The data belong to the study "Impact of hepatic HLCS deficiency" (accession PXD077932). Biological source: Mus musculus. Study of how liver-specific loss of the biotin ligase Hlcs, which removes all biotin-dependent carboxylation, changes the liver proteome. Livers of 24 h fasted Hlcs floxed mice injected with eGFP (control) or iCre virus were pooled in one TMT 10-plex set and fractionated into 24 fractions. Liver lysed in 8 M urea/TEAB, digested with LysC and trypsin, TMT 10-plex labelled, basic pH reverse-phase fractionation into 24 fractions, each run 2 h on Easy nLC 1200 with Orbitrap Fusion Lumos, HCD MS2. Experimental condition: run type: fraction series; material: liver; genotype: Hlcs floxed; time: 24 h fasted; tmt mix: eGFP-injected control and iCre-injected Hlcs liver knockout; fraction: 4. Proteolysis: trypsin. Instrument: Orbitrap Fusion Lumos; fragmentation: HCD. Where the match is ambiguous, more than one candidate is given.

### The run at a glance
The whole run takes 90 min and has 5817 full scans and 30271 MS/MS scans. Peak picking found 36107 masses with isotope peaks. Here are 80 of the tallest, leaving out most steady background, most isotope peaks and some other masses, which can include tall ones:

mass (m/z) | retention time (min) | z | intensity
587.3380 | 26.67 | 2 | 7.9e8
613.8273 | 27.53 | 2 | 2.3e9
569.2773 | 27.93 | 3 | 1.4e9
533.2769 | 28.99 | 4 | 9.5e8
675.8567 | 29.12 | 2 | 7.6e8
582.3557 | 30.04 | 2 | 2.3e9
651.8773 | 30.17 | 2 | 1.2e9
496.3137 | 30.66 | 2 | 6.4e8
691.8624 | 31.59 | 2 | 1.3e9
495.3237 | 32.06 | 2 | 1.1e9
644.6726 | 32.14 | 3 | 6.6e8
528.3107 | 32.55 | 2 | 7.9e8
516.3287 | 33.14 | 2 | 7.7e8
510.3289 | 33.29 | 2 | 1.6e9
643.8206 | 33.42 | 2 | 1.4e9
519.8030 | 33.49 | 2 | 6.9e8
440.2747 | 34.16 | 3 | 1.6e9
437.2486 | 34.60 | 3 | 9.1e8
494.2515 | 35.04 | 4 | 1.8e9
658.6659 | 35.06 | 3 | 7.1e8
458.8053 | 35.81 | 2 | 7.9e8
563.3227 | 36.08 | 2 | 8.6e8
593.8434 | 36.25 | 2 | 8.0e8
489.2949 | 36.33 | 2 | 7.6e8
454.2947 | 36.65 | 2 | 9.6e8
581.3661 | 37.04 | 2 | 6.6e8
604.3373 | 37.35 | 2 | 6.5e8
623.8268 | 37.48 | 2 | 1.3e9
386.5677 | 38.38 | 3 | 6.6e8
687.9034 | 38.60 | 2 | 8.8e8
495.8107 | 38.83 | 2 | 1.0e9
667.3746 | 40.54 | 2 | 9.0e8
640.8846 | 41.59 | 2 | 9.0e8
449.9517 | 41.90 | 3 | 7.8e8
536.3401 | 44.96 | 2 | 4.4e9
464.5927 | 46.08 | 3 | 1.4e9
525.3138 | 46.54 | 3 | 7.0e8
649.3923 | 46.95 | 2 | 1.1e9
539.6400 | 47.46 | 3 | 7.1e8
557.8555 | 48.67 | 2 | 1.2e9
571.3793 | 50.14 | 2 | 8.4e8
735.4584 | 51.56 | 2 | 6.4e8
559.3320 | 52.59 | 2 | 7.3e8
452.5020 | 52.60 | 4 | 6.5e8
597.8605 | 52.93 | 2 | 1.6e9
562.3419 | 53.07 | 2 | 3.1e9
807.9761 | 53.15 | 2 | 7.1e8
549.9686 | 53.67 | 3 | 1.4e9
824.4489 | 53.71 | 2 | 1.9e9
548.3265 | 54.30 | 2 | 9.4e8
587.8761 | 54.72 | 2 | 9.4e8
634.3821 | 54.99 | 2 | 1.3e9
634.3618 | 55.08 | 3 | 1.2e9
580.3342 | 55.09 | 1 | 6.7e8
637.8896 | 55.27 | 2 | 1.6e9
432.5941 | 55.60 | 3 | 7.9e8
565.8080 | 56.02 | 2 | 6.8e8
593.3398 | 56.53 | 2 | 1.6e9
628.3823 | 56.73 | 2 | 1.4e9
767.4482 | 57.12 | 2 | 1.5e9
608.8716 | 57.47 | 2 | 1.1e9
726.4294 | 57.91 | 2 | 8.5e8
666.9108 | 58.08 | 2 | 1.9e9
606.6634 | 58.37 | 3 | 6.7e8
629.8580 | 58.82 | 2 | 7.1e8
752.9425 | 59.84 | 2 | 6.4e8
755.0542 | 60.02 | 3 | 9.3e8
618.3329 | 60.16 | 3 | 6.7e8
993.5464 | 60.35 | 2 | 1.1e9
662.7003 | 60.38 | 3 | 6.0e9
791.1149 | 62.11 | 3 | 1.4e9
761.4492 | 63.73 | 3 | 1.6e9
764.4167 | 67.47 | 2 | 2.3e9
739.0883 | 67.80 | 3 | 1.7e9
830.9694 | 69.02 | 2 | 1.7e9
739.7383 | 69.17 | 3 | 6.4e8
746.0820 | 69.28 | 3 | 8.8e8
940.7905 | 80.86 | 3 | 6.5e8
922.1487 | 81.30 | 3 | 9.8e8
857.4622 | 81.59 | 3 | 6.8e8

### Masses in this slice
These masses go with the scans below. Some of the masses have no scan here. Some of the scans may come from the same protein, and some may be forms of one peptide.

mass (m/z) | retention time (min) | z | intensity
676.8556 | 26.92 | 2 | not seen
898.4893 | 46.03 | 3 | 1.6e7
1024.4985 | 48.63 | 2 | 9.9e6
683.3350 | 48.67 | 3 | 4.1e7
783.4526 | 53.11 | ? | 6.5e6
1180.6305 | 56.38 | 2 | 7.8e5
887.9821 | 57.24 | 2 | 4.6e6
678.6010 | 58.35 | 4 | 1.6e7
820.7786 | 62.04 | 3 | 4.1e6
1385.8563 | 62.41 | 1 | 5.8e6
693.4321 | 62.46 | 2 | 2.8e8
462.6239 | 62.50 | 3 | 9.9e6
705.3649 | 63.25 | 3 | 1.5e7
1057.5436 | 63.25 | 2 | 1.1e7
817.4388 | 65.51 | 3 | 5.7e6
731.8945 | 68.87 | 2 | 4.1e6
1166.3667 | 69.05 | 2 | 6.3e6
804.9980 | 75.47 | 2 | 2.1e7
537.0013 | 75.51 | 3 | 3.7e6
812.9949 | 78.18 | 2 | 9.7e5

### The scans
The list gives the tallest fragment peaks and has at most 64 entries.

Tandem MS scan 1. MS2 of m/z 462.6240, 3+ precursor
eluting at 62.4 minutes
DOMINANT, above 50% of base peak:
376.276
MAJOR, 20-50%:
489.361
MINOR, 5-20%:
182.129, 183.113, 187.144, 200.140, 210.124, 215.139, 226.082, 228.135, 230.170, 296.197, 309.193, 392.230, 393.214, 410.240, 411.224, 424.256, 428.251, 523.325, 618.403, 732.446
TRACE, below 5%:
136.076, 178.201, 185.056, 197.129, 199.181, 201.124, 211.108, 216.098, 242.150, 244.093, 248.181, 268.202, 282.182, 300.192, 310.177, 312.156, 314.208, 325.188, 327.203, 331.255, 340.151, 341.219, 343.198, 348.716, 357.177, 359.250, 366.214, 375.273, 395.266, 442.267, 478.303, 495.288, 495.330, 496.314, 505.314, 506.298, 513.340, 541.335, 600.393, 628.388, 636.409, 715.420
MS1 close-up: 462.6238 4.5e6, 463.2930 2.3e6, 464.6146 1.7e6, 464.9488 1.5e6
Peak labels:
| m/z | ion |
|---|---|
| 376.276 | y1 +K(+229.16) |
| 489.361 | y2 +L |
| 618.403 | y3 +E |
| 732.446 | y4 +N |
| 228.135 | b2 +QV |
| 327.203 | b3 +V |
| 428.251 | b4 +T |
| 541.335 | b5 +L |
| 359.250 | y1-NH3 |
| 600.393 | y3-H2O |
| 715.420 | y4-NH3 |
| 210.124 | b2-H2O |
| 211.108 | b2-NH3 |
| 309.193 | b3-H2O |
| 310.177 | b3-NH3 |
| 410.240 | b4-H2O |
| 411.224 | b4-NH3 |
| 523.325 | b5-H2O |
| 636.409 | b6-H2O |
| 200.140 | a2 |
| 513.340 | a5 |
| 183.113 | internal VT-H2O |
| 187.144 | internal TL-CO |
| 197.129 | internal TL-H2O |
| 201.124 | internal VT |
| 215.139 | internal TL |
| 216.098 | internal NE-CO |
| 226.082 | internal NE-H2O |
| 244.093 | internal NE |
| 282.182 | internal VVT-H2O |
| 296.197 | internal VTL-H2O |
| 300.192 | internal VVT |
| 314.208 | internal VTL |
| 341.219 | internal LLN |
| 357.177 | internal LNE |
| 442.267 | internal TLLN |
| 230.170 | intact tag |
Call: QVVTLLNELK(+229.16) (high)

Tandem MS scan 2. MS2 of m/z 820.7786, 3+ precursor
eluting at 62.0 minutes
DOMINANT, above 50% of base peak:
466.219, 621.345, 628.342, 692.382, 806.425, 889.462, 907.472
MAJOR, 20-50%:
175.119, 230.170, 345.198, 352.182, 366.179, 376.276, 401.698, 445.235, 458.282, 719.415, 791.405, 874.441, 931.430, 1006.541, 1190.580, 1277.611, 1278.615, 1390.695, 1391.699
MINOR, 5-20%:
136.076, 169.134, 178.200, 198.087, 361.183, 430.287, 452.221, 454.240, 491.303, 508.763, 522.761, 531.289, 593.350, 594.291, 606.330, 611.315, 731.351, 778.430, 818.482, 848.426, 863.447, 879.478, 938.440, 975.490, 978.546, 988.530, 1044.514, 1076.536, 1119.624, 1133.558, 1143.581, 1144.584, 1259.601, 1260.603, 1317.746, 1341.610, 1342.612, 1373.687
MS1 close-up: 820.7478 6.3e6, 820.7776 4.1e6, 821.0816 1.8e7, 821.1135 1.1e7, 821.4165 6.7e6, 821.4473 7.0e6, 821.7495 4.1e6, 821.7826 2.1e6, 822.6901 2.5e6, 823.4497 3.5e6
Peak labels:
| m/z | ion |
|---|---|
| 376.276 | y1 +K(+229.16) |
| 491.303 | y2 +D |
| 606.330 | y3 +N(+0.98) |
| 719.415 | y4 +L |
| 818.482 | y5 +V |
| 1317.746 | y10 |
| 594.291 | b3 +(+229.16)-GC(+57.02)F |
| 731.351 | b4 +H |
| 366.179 | b4(2+) |
| 401.698 | b5(2+) +A |
| 931.430 | b6 +E |
| 466.219 | b6(2+) |
| 1044.514 | b7 +I |
| 522.761 | b7(2+) |
| 1143.581 | b8 +V |
| 230.170 | intact tag |
| 1144.584 | b8 isotope |
Call: (+229.16)-GC(+57.02)FHAEIVPVTTTVLN(+0.98)DK(+229.16) (high)

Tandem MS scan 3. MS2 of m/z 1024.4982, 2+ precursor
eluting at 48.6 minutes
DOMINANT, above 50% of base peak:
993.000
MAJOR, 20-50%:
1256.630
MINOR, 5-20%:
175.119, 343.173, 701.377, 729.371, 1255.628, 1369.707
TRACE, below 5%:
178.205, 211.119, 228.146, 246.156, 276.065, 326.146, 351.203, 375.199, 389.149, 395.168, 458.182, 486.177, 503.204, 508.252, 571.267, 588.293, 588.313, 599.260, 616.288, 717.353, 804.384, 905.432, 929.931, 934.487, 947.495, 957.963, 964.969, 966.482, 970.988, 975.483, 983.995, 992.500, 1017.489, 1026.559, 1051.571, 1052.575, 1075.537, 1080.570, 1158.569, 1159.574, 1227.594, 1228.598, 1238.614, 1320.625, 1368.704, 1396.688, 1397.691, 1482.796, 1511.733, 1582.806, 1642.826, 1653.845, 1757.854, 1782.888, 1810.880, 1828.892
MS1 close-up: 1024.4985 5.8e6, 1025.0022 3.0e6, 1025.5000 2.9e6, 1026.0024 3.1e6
Peak labels:
| m/z | ion |
|---|---|
| 175.119 | y1 +R |
| 375.199 | y3 +AE |
| 588.313 | y5 +NV |
| 717.353 | y6 +E |
| 804.384 | y7 +S |
| 905.432 | y8 +T |
| 1075.537 | y10 +GI |
| 228.146 | b2 +AR |
| 343.173 | b3 +D |
| 503.204 | b4 +C(+57.02) |
| 616.288 | b5 +L |
| 729.371 | b6 +I |
| 1158.569 | y11-CH4SO |
| 1255.628 | y12-CH4SO |
| 1368.704 | y13-CH4SO |
| 211.119 | b2-NH3 |
| 326.146 | b3-NH3 |
| 486.177 | b4-NH3 |
| 599.260 | b5-NH3 |
| 966.482 | b9-CH4SO |
| 1227.594 | b11-NH3 |
| 1396.688 | b13-CH4SO |
| 588.293 | a5 |
| 701.377 | a6 |
| 992.500 | p-CH4SO(2+) |
| 1159.574 | y11-CH4SO isotope |
| 1228.598 | b11-NH3 isotope |
Call: ARDC(+57.02)LIPM(+15.99)GITSENVAER (high)

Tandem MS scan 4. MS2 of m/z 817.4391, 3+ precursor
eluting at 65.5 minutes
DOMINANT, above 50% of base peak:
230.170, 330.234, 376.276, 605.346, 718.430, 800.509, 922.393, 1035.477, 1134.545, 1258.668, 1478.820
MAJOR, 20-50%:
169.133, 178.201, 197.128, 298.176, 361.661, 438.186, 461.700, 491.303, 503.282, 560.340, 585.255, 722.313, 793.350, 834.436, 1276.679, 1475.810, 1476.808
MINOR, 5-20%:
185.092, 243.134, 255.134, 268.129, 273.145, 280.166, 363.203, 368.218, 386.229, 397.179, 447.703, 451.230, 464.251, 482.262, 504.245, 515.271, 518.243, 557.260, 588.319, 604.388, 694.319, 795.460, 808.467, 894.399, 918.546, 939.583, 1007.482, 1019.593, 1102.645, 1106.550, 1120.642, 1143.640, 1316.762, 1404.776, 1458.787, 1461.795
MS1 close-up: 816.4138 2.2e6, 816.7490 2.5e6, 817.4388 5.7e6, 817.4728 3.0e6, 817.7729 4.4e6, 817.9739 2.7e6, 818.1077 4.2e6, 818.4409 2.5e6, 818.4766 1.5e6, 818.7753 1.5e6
Peak labels:
| m/z | ion |
|---|---|
| 376.276 | y1 +K(+229.16) |
| 491.303 | y2 +D |
| 605.346 | y3 +N |
| 718.430 | y4 +L |
| 918.546 | y6 +TV |
| 1019.593 | y7 +T |
| 1120.642 | y8 +T |
| 1316.762 | y10 +PV |
| 438.186 | b2 +(+229.16)-GC(+47.98) |
| 585.255 | b3 +F |
| 722.313 | b4 +H |
| 361.661 | b4(2+) |
| 793.350 | b5 +A |
| 397.179 | b5(2+) |
| 922.393 | b6 +E |
| 461.700 | b6(2+) |
| 1035.477 | b7 +I |
| 518.243 | b7(2+) |
| 1134.545 | b8 +V |
| 588.319 | y3-NH3 |
| 557.260 | a3 |
| 694.319 | a4 |
| 894.399 | a6 |
| 1007.482 | a7 |
| 1106.550 | a8 |
| 169.133 | internal VP-CO |
| 197.128 | internal VP |
| 243.134 | internal EI |
| 280.166 | internal PVT-H2O |
| 298.176 | internal PVT |
| 451.230 | internal HAEI |
| 230.170 | intact tag |
Call: (+229.16)-GC(+47.98)FHAEIVPVTTTVLNDK(+229.16) (fairly high)

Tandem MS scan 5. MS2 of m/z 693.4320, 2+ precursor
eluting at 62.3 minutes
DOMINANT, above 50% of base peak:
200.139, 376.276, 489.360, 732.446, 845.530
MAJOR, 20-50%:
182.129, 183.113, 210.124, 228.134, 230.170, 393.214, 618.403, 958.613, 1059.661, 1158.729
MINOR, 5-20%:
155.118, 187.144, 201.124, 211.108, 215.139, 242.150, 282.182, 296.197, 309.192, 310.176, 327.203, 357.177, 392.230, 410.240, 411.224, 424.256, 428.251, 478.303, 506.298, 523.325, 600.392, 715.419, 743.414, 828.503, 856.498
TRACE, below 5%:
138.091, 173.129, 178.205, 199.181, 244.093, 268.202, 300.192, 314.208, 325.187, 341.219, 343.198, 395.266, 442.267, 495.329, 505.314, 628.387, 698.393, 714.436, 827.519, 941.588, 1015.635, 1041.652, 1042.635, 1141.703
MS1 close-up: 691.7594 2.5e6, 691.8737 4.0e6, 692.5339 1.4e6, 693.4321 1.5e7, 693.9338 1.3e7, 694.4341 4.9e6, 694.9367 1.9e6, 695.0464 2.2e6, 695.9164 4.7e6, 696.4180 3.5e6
The same neutral mass as scan 1, in a different charge state and at about the same time. Shared peaks include scan 1's b2, b3, b4, y1, y2, y3 and y4.
Peak labels:
| m/z | ion |
|---|---|
| 376.276 | y1 +K(+229.16) |
| 489.360 | y2 +L |
| 618.403 | y3 +E |
| 732.446 | y4 +N |
| 845.530 | y5 +L |
| 958.613 | y6 +L |
| 1059.661 | y7 +T |
| 1158.729 | y8 +V |
| 228.134 | b2 +QV |
| 327.203 | b3 +V |
| 428.251 | b4 +T |
| 600.392 | y3-H2O |
| 714.436 | y4-H2O |
| 715.419 | y4-NH3 |
| 827.519 | y5-H2O |
| 828.503 | y5-NH3 |
| 941.588 | y6-NH3 |
| 1041.652 | y7-H2O |
| 1042.635 | y7-NH3 |
| 1141.703 | y8-NH3 |
| 210.124 | b2-H2O |
| 211.108 | b2-NH3 |
| 309.192 | b3-H2O |
| 310.176 | b3-NH3 |
| 410.240 | b4-H2O |
| 411.224 | b4-NH3 |
| 523.325 | b5-H2O |
| 200.139 | a2 |
| 173.129 | internal VT-CO |
| 183.113 | internal VT-H2O |
| 187.144 | internal TL-CO |
| 201.124 | internal VT |
| 215.139 | internal TL |
| 244.093 | internal NE |
| 282.182 | internal VVT-H2O |
| 296.197 | internal VTL-H2O |
| 300.192 | internal VVT |
| 314.208 | internal VTL |
| 341.219 | internal LLN |
| 357.177 | internal LNE |
| 442.267 | internal TLLN |
| 230.170 | intact tag |
Call: QVVTLLNELK(+229.16) (high)

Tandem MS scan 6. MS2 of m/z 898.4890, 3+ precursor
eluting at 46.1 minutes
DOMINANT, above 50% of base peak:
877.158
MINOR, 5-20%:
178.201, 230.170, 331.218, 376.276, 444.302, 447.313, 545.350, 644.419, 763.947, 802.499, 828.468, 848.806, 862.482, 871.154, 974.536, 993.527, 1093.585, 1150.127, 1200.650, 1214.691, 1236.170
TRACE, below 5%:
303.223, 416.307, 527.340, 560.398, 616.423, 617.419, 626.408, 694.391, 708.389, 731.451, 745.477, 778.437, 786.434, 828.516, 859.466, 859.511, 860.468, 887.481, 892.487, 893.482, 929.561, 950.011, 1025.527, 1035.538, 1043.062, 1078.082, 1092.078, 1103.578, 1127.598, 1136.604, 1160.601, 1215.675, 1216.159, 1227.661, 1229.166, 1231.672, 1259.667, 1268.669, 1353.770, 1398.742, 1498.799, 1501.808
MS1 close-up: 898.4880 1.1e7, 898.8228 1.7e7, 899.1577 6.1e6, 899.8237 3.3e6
Peak labels:
| m/z | ion |
|---|---|
| 376.276 | y1 +K(+229.16) |
| 447.313 | y2 +A |
| 560.398 | y3 +L |
| 617.419 | y4 +G |
| 745.477 | y5 +Q |
| 860.468 | y14(2+) |
| 1025.527 | y17(2+) +SQD |
| 331.218 | b1 +(+229.16)-T |
| 444.302 | b2 +I |
| 545.350 | b3 +T |
| 644.419 | b4 +V |
| 731.451 | b5 +S |
| 859.511 | b6 +Q |
| 974.536 | b7 +D |
| 1103.578 | b8 +E |
| 1160.601 | b9 +G |
| 1259.667 | b10 +V |
| 708.389 | b11(2+) +R |
| 828.516 | y6-CH4SO |
| 929.561 | y7-CH4SO |
| 1214.691 | y10-CH4SO |
| 828.468 | y14-CH4SO(2+) |
| 993.527 | y17-CH4SO(2+) |
| 527.340 | b3-H2O |
| 626.408 | b4-H2O |
| 1398.742 | b11-NH3 |
| 303.223 | a1 |
| 416.307 | a2 |
| 616.423 | a4 |
| 1231.672 | a10 |
| 877.158 | p-CH4SO(3+) |
| 892.487 | p-H2O(3+) |
| 230.170 | intact tag |
Call: (+229.16)-TITVSQDEGVRPSTTM(+15.99)QGLAK(+229.16) (high)

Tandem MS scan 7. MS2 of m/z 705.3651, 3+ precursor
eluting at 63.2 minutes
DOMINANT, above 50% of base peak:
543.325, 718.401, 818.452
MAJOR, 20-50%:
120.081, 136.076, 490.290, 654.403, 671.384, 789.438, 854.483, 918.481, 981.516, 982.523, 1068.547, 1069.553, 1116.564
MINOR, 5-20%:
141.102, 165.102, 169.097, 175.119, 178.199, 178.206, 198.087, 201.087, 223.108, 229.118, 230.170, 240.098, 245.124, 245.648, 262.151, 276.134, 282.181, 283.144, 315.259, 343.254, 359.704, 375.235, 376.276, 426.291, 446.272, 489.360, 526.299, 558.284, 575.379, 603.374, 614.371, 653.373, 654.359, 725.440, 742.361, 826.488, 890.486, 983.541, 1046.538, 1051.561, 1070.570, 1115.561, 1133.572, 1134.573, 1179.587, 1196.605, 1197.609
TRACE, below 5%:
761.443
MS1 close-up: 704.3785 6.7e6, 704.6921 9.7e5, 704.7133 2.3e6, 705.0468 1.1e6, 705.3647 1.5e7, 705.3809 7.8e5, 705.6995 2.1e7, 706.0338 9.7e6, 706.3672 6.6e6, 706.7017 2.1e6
Peak labels:
| m/z | ion |
|---|---|
| 175.119 | y1 +R |
| 262.151 | y2 +S |
| 375.235 | y3 +I |
| 446.272 | y4 +A |
| 543.325 | y5 +P |
| 671.384 | y6 +Q |
| 818.452 | y7 +F |
| 981.516 | y8 +Y |
| 1068.547 | y9 +S |
| 1196.605 | y10 +Q |
| 343.254 | b1 +(+229.16)-L |
| 490.290 | b2 +M(+15.99) |
| 603.374 | b3 +I |
| 718.401 | b4 +D |
| 789.438 | b5 +A |
| 918.481 | b6 +E |
| 1046.538 | b7 +Q |
| 1133.572 | b8 +S |
| 245.124 | y2-NH3 |
| 526.299 | y5-NH3 |
| 653.373 | y6-H2O |
| 654.359 | y6-NH3 |
| 1179.587 | y10-NH3 |
| 426.291 | b2-CH4SO |
| 654.403 | b4-CH4SO |
| 725.440 | b5-CH4SO |
| 854.483 | b6-CH4SO |
| 1115.561 | b8-H2O |
| 315.259 | a1 |
| 575.379 | a3 |
| 761.443 | a5 |
| 890.486 | a6 |
| 141.102 | internal PA-CO |
| 169.097 | internal PA |
| 201.087 | internal AE |
| 229.118 | internal ID |
| 276.134 | internal FQ |
| 282.181 | internal PAI |
| 120.081 | F immonium |
| 136.076 | Y immonium |
| 230.170 | intact tag |
| 982.523 | y8 isotope |
| 1069.553 | y9 isotope |
| 1116.564 | b8-H2O isotope |
| 1134.573 | b8 isotope |
Call: (+229.16)-LM(+15.99)IDAEQSYFQPAISR (high)

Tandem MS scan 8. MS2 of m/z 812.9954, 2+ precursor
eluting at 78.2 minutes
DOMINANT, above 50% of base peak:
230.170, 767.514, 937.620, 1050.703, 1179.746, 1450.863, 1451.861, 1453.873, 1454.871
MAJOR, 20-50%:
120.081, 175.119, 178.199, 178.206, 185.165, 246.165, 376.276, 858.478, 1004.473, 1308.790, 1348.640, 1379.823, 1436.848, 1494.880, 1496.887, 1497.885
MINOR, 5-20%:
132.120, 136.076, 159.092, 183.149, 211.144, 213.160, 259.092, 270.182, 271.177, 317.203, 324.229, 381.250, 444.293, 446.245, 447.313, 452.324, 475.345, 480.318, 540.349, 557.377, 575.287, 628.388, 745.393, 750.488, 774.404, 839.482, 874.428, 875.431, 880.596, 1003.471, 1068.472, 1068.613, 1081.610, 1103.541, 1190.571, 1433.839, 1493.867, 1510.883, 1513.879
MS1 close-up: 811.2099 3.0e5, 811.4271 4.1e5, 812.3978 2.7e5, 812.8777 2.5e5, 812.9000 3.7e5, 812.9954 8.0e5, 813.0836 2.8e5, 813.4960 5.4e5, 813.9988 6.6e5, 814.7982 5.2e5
Peak labels: none made
Call: no confident match

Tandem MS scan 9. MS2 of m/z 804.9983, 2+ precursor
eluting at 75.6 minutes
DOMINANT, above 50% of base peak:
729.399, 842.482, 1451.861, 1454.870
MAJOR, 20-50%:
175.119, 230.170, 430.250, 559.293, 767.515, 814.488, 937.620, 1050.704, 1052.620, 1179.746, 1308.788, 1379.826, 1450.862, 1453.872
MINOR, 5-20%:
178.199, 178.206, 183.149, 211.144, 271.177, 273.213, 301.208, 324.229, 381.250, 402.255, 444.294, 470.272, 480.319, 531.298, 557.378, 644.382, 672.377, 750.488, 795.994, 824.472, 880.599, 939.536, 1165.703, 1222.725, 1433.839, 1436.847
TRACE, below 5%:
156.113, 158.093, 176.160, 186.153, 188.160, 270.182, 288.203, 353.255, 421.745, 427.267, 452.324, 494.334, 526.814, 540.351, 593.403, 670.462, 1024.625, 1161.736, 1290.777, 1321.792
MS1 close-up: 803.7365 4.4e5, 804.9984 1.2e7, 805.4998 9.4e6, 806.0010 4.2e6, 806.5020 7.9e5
Peak labels:
| m/z | ion |
|---|---|
| 175.119 | y1 +R |
| 288.203 | y2 +L |
| 444.294 | y4 +GV |
| 557.378 | y5 +L |
| 670.462 | y6 +I |
| 767.515 | y7 +P |
| 880.599 | y8 +L |
| 937.620 | y9 +G |
| 1050.704 | y10 +L |
| 1179.746 | y11 +E |
| 1308.788 | y12 +E |
| 301.208 | b1 +(+229.16)-A |
| 430.250 | b2 +E |
| 559.293 | b3 +E |
| 672.377 | b4 +L |
| 729.399 | b5 +G |
| 842.482 | b6 +L |
| 939.536 | b7 +P |
| 1052.620 | b8 +I |
| 1165.703 | b9 +L |
| 1222.725 | b10 +G |
| 1321.792 | b11 +V |
| 158.093 | y1-NH3 |
| 271.177 | y2-NH3 |
| 427.267 | y4-NH3 |
| 540.351 | y5-NH3 |
| 750.488 | y7-NH3 |
| 1161.736 | y11-H2O |
| 1290.777 | y12-H2O |
| 824.472 | b6-H2O |
| 273.213 | a1 |
| 402.255 | a2 |
| 531.298 | a3 |
| 644.382 | a4 |
| 814.488 | a6 |
| 1024.625 | a8 |
| 795.994 | p-H2O(2+) |
| 183.149 | internal LP-CO |
| 211.144 | internal LP |
| 270.182 | internal LGV |
| 324.229 | internal LPI |
| 381.250 | internal LGLP |
| 480.319 | internal PILGV |
| 593.403 | internal PILGVL |
| 230.170 | intact tag |
Call: (+229.16)-AEELGLPILGVLR (high)

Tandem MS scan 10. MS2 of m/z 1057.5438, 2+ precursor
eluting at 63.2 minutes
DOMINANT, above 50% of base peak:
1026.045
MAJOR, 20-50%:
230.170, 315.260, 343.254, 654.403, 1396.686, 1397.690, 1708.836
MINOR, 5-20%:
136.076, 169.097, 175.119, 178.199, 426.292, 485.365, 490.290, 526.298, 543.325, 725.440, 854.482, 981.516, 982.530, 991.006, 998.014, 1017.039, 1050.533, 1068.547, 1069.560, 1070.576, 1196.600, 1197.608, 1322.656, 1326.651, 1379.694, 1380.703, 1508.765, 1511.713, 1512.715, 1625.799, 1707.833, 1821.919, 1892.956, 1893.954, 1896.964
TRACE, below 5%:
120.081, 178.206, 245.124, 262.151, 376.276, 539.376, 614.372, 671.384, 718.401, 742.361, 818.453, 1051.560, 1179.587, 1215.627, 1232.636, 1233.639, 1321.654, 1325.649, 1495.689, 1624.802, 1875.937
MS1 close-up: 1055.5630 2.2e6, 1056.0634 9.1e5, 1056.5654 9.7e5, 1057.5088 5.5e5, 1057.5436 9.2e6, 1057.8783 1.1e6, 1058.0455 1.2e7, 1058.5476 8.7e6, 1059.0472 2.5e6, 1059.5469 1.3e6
Same neutral mass as scan 7, at another charge and at about the same time. The peaks in common include that scan's y1, y2, y5, y6, y7, y8, y9 and y10.
Peak labels:
| m/z | ion |
|---|---|
| 175.119 | y1 +R |
| 262.151 | y2 +S |
| 543.325 | y5 +PAI |
| 671.384 | y6 +Q |
| 818.453 | y7 +F |
| 981.516 | y8 +Y |
| 1068.547 | y9 +S |
| 1196.600 | y10 +Q |
| 1325.649 | y11 +E |
| 1396.686 | y12 +A |
| 1511.713 | y13 +D |
| 1624.802 | y14 +I |
| 343.254 | b1 +(+229.16)-L |
| 490.290 | b2 +M(+15.99) |
| 718.401 | b4 +ID |
| 245.124 | y2-NH3 |
| 526.298 | y5-NH3 |
| 1050.533 | y9-H2O |
| 1179.587 | y10-NH3 |
| 1707.833 | y15-CH4SO |
| 426.292 | b2-CH4SO |
| 539.376 | b3-CH4SO |
| 654.403 | b4-CH4SO |
| 725.440 | b5-CH4SO |
| 854.482 | b6-CH4SO |
| 1232.636 | b9-CH4SO |
| 315.260 | a1 |
| 120.081 | F immonium |
| 136.076 | Y immonium |
| 230.170 | intact tag |
| 1197.608 | y10 isotope |
| 1233.639 | b9-CH4SO isotope |
Call: (+229.16)-LM(+15.99)IDAEQSYFQPAISR (high)

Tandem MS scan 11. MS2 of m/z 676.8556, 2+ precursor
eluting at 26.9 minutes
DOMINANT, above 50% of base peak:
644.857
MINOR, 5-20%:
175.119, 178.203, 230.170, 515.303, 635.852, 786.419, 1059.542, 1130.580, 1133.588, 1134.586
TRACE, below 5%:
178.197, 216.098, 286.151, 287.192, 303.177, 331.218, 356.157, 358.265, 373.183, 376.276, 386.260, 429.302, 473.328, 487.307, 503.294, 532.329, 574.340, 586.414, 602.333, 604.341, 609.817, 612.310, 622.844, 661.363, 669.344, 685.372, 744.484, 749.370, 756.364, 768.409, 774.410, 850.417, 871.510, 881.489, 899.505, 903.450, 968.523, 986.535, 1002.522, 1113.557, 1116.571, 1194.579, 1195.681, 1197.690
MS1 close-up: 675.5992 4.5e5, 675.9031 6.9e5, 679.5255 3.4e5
Peak labels:
| m/z | ion |
|---|---|
| 175.119 | y1 +R |
| 303.177 | y2 +Q |
| 503.294 | y4 +LS |
| 604.341 | y5 +T |
| 287.192 | b1 +(+229.16)-G |
| 386.260 | b2 +V |
| 515.303 | b3 +E |
| 602.333 | b4 +S |
| 749.370 | b5 +M(+15.99) |
| 850.417 | b6 +T |
| 286.151 | y2-NH3 |
| 373.183 | y3-NH3 |
| 774.410 | y7-CH4SO |
| 903.450 | y8-CH4SO |
| 1002.522 | y9-CH4SO |
| 685.372 | b5-CH4SO |
| 786.419 | b6-CH4SO |
| 899.505 | b7-CH4SO |
| 986.535 | b8-CH4SO |
| 358.265 | a2 |
| 487.307 | a3 |
| 574.340 | a4 |
| 644.857 | p-CH4SO(2+) |
| 230.170 | intact tag |
Call: (+229.16)-GVESM(+15.99)TLSQR (fairly high)

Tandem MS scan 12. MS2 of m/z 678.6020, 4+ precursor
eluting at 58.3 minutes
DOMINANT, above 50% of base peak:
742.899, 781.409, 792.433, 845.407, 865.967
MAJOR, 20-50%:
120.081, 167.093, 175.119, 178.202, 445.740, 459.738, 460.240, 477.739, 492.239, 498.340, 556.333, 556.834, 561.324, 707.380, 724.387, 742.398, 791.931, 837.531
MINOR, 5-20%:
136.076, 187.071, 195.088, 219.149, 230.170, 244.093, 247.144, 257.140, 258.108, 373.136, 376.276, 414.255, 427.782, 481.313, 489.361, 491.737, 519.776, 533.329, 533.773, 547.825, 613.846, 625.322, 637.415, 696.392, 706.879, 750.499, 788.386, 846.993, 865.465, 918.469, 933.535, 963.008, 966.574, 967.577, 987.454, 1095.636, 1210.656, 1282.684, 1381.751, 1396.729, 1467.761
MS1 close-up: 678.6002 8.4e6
Peak labels:
| m/z | ion |
|---|---|
| 175.119 | y1 +R |
| 498.340 | y4 +PLI |
| 427.782 | y7(2+) +SIR |
| 556.333 | y9(2+) +QE |
| 613.846 | y10(2+) +D |
| 706.879 | y12(2+) +GE |
| 742.398 | y13(2+) +A |
| 791.931 | y14(2+) +V |
| 865.465 | y15(2+) +F |
| 625.322 | b3 +(+229.16)-M(+15.99)TF |
| 788.386 | b4 +Y |
| 845.407 | b5 +G |
| 491.737 | b6(2+) +H |
| 481.313 | y4-NH3 |
| 637.415 | y5-NH3 |
| 750.499 | y6-NH3 |
| 837.531 | y7-NH3 |
| 966.574 | y8-NH3 |
| 547.825 | y9-NH3(2+) |
| 414.255 | b2-CH4SO |
| 460.240 | b2-H2O |
| 561.324 | b3-CH4SO |
| 724.387 | b4-CH4SO |
| 781.409 | b5-CH4SO |
| 918.469 | b6-CH4SO |
| 258.108 | internal AGE |
| 373.136 | internal EDQ |
| 120.081 | F immonium |
| 136.076 | Y immonium |
| 230.170 | intact tag |
| 556.834 | y9(2+) isotope |
| 742.899 | y13(2+) isotope |
| 792.433 | y14(2+) isotope |
| 967.577 | y8-NH3 isotope |
Call: (+229.16)-M(+15.99)TFYGHFVAGEDQESIRPLIR (high)

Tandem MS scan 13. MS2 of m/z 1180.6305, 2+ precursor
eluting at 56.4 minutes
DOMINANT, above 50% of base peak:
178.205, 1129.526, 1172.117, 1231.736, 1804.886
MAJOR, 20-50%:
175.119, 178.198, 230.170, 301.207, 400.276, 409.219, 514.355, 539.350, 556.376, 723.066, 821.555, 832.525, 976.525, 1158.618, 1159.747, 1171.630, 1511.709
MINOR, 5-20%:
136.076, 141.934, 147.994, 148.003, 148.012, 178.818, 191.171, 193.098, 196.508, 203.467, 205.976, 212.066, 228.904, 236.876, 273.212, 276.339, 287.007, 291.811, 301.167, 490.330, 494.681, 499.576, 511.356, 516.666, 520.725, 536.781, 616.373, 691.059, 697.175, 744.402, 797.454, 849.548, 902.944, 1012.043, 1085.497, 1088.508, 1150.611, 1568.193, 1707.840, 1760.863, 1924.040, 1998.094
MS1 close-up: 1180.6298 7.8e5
Peak labels:
| m/z | ion |
|---|---|
| 175.119 | y1 +R |
| 409.219 | y3 +AY |
| 1129.526 | y9 |
| 1511.709 | y13 |
| 1707.840 | y15 +PV |
| 1804.886 | y16 +P |
| 902.944 | y16(2+) |
| 301.207 | b1 +(+229.16)-A |
| 400.276 | b2 +V |
| 556.376 | b3 +R |
| 849.548 | b6 +PPV |
| 1231.736 | b10 |
| 616.373 | b10(2+) |
| 797.454 | b13(2+) +FTN |
| 976.525 | b16(2+) +TQE |
| 1012.043 | b17(2+) +A |
| 539.350 | b3-NH3 |
| 832.525 | b6-NH3 |
| 273.212 | a1 |
| 821.555 | a6 |
| 1171.630 | p-H2O(2+) |
| 1172.117 | p-NH3(2+) |
| 136.076 | Y immonium |
| 230.170 | intact tag |
Call: (+229.16)-AVRPPVPAVDFTNTQEAYR (high)

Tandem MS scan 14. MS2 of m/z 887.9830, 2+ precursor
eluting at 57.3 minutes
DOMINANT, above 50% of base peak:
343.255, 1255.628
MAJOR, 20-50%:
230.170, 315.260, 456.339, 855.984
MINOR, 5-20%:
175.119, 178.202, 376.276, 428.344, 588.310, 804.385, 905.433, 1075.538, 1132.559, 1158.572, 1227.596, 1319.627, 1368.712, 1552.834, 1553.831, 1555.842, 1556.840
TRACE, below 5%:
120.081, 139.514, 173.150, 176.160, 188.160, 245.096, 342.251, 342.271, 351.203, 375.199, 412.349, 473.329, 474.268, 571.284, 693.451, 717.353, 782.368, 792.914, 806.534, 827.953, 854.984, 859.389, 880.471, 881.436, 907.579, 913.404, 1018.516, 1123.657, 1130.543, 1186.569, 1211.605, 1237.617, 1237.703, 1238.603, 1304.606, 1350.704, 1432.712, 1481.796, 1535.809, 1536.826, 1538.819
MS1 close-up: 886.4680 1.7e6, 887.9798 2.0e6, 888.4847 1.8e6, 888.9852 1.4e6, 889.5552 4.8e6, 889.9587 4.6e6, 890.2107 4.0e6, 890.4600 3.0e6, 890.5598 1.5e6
Against scan 3, this peptide measures about 273.03 Da lighter. Recurring here: scan 3's y1, y3, y5, y6, y7, y8 and y10. Moved by the same mass: that scan's b5 to 343.255 (b1 here), b6 to 456.339 (b2 here).
Peak labels:
| m/z | ion |
|---|---|
| 175.119 | y1 +R |
| 375.199 | y3 +AE |
| 474.268 | y4 +V |
| 588.310 | y5 +N |
| 717.353 | y6 +E |
| 804.385 | y7 +S |
| 905.433 | y8 +T |
| 1018.516 | y9 +I |
| 1075.538 | y10 +G |
| 1319.627 | y12 +PM(+15.99) |
| 1432.712 | y13 +I |
| 343.255 | b1 +(+229.16)-L |
| 456.339 | b2 +I |
| 571.284 | y5-NH3 |
| 1158.572 | y11-CH4SO |
| 1255.628 | y12-CH4SO |
| 1368.712 | y13-CH4SO |
| 693.451 | b5-CH4SO |
| 806.534 | b6-CH4SO |
| 907.579 | b7-CH4SO |
| 1123.657 | b9-CH4SO |
| 1237.703 | b10-CH4SO |
| 315.260 | a1 |
| 428.344 | a2 |
| 855.984 | p-CH4SO(2+) |
| 230.170 | intact tag |
Call: (+229.16)-LIPM(+15.99)GITSENVAER (high)

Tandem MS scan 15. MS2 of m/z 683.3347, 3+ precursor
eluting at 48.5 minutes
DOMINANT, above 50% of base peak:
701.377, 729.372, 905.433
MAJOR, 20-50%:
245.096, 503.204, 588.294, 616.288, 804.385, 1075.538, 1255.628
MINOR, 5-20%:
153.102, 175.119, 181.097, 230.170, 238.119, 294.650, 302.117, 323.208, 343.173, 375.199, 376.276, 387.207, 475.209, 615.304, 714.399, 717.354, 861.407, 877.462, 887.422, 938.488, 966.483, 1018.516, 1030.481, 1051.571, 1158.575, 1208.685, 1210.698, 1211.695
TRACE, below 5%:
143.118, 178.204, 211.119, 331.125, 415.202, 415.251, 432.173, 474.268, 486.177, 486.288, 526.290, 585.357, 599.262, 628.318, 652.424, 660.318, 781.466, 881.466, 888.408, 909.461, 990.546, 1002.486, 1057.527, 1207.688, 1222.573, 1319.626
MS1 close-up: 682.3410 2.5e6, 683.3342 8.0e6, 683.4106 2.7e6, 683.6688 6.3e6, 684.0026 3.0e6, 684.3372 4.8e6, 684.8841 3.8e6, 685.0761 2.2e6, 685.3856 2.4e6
The same neutral mass as scan 3, at another charge and at about the same time. The peaks in common include scan 3's b5, b6, y1, y3, y6, y7, y8 and y10.
Peak labels:
| m/z | ion |
|---|---|
| 175.119 | y1 +R |
| 375.199 | y3 +AE |
| 474.268 | y4 +V |
| 717.354 | y6 +EN |
| 804.385 | y7 +S |
| 905.433 | y8 +T |
| 1018.516 | y9 +I |
| 1075.538 | y10 +G |
| 1222.573 | y11 +M(+15.99) |
| 1319.626 | y12 +P |
| 660.318 | y12(2+) |
| 343.173 | b3 +ARD |
| 503.204 | b4 +C(+57.02) |
| 616.288 | b5 +L |
| 729.372 | b6 +I |
| 1030.481 | b9 +PM(+15.99)G |
| 887.422 | y8-H2O |
| 888.408 | y8-NH3 |
| 1057.527 | y10-H2O |
| 1158.575 | y11-CH4SO |
| 1255.628 | y12-CH4SO |
| 628.318 | y12-CH4SO(2+) |
| 211.119 | b2-NH3 |
| 486.177 | b4-NH3 |
| 599.262 | b5-NH3 |
| 909.461 | b8-CH4SO |
| 966.483 | b9-CH4SO |
| 475.209 | a4 |
| 588.294 | a5 |
| 701.377 | a6 |
| 1002.486 | a9 |
| 245.096 | internal PM(+15.99) |
| 302.117 | internal PM(+15.99)G |
| 331.125 | internal SEN |
| 387.207 | internal C(+57.02)LI |
| 415.202 | internal IPM(+15.99)G |
| 432.173 | internal TSEN |
Call: ARDC(+57.02)LIPM(+15.99)GITSENVAER (high)

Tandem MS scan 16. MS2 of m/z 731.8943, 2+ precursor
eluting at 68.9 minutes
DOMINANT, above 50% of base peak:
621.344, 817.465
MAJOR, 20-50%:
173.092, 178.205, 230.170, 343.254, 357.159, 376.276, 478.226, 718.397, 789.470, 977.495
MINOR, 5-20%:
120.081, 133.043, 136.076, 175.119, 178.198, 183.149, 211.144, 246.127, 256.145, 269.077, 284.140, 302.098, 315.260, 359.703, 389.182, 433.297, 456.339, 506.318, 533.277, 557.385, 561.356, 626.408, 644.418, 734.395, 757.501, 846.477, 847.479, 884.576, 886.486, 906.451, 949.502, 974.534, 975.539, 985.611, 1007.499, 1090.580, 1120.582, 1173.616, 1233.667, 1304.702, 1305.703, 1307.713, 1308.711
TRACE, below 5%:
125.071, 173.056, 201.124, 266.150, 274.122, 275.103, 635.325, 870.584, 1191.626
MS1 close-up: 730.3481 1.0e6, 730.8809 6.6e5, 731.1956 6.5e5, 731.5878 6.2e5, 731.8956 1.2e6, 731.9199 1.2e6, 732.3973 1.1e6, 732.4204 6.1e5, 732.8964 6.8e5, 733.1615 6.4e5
Peak labels:
| m/z | ion |
|---|---|
| 173.092 | y2 +PG |
| 343.254 | b1 +(+229.16)-I |
| 506.318 | b2 +Y |
| 621.344 | b3 +D |
| 718.397 | b4 +P |
| 817.465 | b5 +V |
| 977.495 | b6 +C(+57.02) |
| 1090.580 | b7 +L |
| 1191.626 | b8 +T |
| 1173.616 | b8-H2O |
| 315.260 | a1 |
| 789.470 | a5 |
| 949.502 | a6 |
| 357.159 | internal PVC(+57.02) |
| 133.043 | C(cam) immonium |
| 136.076 | Y immonium |
| 230.170 | intact tag |
Call: (+229.16)-IYDPVC(+57.02)LTVPG (high)
Further peaks fit a co-eluting peptide: (+229.16)-LLTSILDSSER (2+, m/z 731.92): y1 175.119, b2 456.339, y4 478.226, b3 557.385, b4 644.418, b5 757.501, b6 870.584, y8 906.451, b7 985.611, y9 1007.499, y10 1120.582

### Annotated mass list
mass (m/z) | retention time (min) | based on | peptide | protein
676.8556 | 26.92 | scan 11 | (+229.16)-GVESM(+15.99)TLSQR | Acaa1b
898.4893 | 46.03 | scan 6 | (+229.16)-TITVSQDEGVRPSTTM(+15.99)QGLAK(+229.16) | Acaa1b (or a close relative)
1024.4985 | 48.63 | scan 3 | ARDC(+57.02)LIPM(+15.99)GITSENVAER | Acaa1b
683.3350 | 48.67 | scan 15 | ARDC(+57.02)LIPM(+15.99)GITSENVAER | Acaa1b
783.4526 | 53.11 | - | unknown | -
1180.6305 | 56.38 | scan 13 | (+229.16)-AVRPPVPAVDFTNTQEAYR | Prodh
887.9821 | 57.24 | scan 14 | (+229.16)-LIPM(+15.99)GITSENVAER | Acaa1b
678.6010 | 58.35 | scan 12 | (+229.16)-M(+15.99)TFYGHFVAGEDQESIRPLIR | Prodh
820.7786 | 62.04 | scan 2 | (+229.16)-GC(+57.02)FHAEIVPVTTTVLN(+0.98)DK(+229.16) | Acaa1b
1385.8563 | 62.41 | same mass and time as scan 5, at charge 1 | QVVTLLNELK(+229.16) | Acaa1b (or a close relative)
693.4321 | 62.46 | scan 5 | QVVTLLNELK(+229.16) | Acaa1b (or a close relative)
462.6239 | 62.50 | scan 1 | QVVTLLNELK(+229.16) | Acaa1b (or a close relative)
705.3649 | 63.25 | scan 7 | (+229.16)-LM(+15.99)IDAEQSYFQPAISR | Prodh
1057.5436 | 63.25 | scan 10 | (+229.16)-LM(+15.99)IDAEQSYFQPAISR | Prodh
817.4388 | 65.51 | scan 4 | (+229.16)-GC(+47.98)FHAEIVPVTTTVLNDK(+229.16) | Acaa1b
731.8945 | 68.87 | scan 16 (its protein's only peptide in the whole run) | (+229.16)-IYDPVC(+57.02)LTVPG | Pex7 (rests on one peptide)
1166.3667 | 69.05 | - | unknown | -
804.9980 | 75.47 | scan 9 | (+229.16)-AEELGLPILGVLR | Acaa1b (or a close relative)
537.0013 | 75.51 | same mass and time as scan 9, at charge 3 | (+229.16)-AEELGLPILGVLR | Acaa1b (or a close relative)
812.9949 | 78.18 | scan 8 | unknown | -

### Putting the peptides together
- Scans 1, 2, 3, 4, 5, 6, 9, 11, 14 and 15: 7 peptides of 3-ketoacyl-CoA thiolase B, peroxisomal (Acaa1b, Q8VCH0). These scans cover residues 149-158, 174-191, 217-234, 239-259, 293-305 and 386-395 of its 424 residues. 3 of the peptides could also come from a close relative.
- Scans 7, 10, 12 and 13: 3 peptides of Proline dehydrogenase 1, mitochondrial (Prodh, Q9WU79). These scans cover residues 44-62, 110-130 and 376-391 of its 599 residues.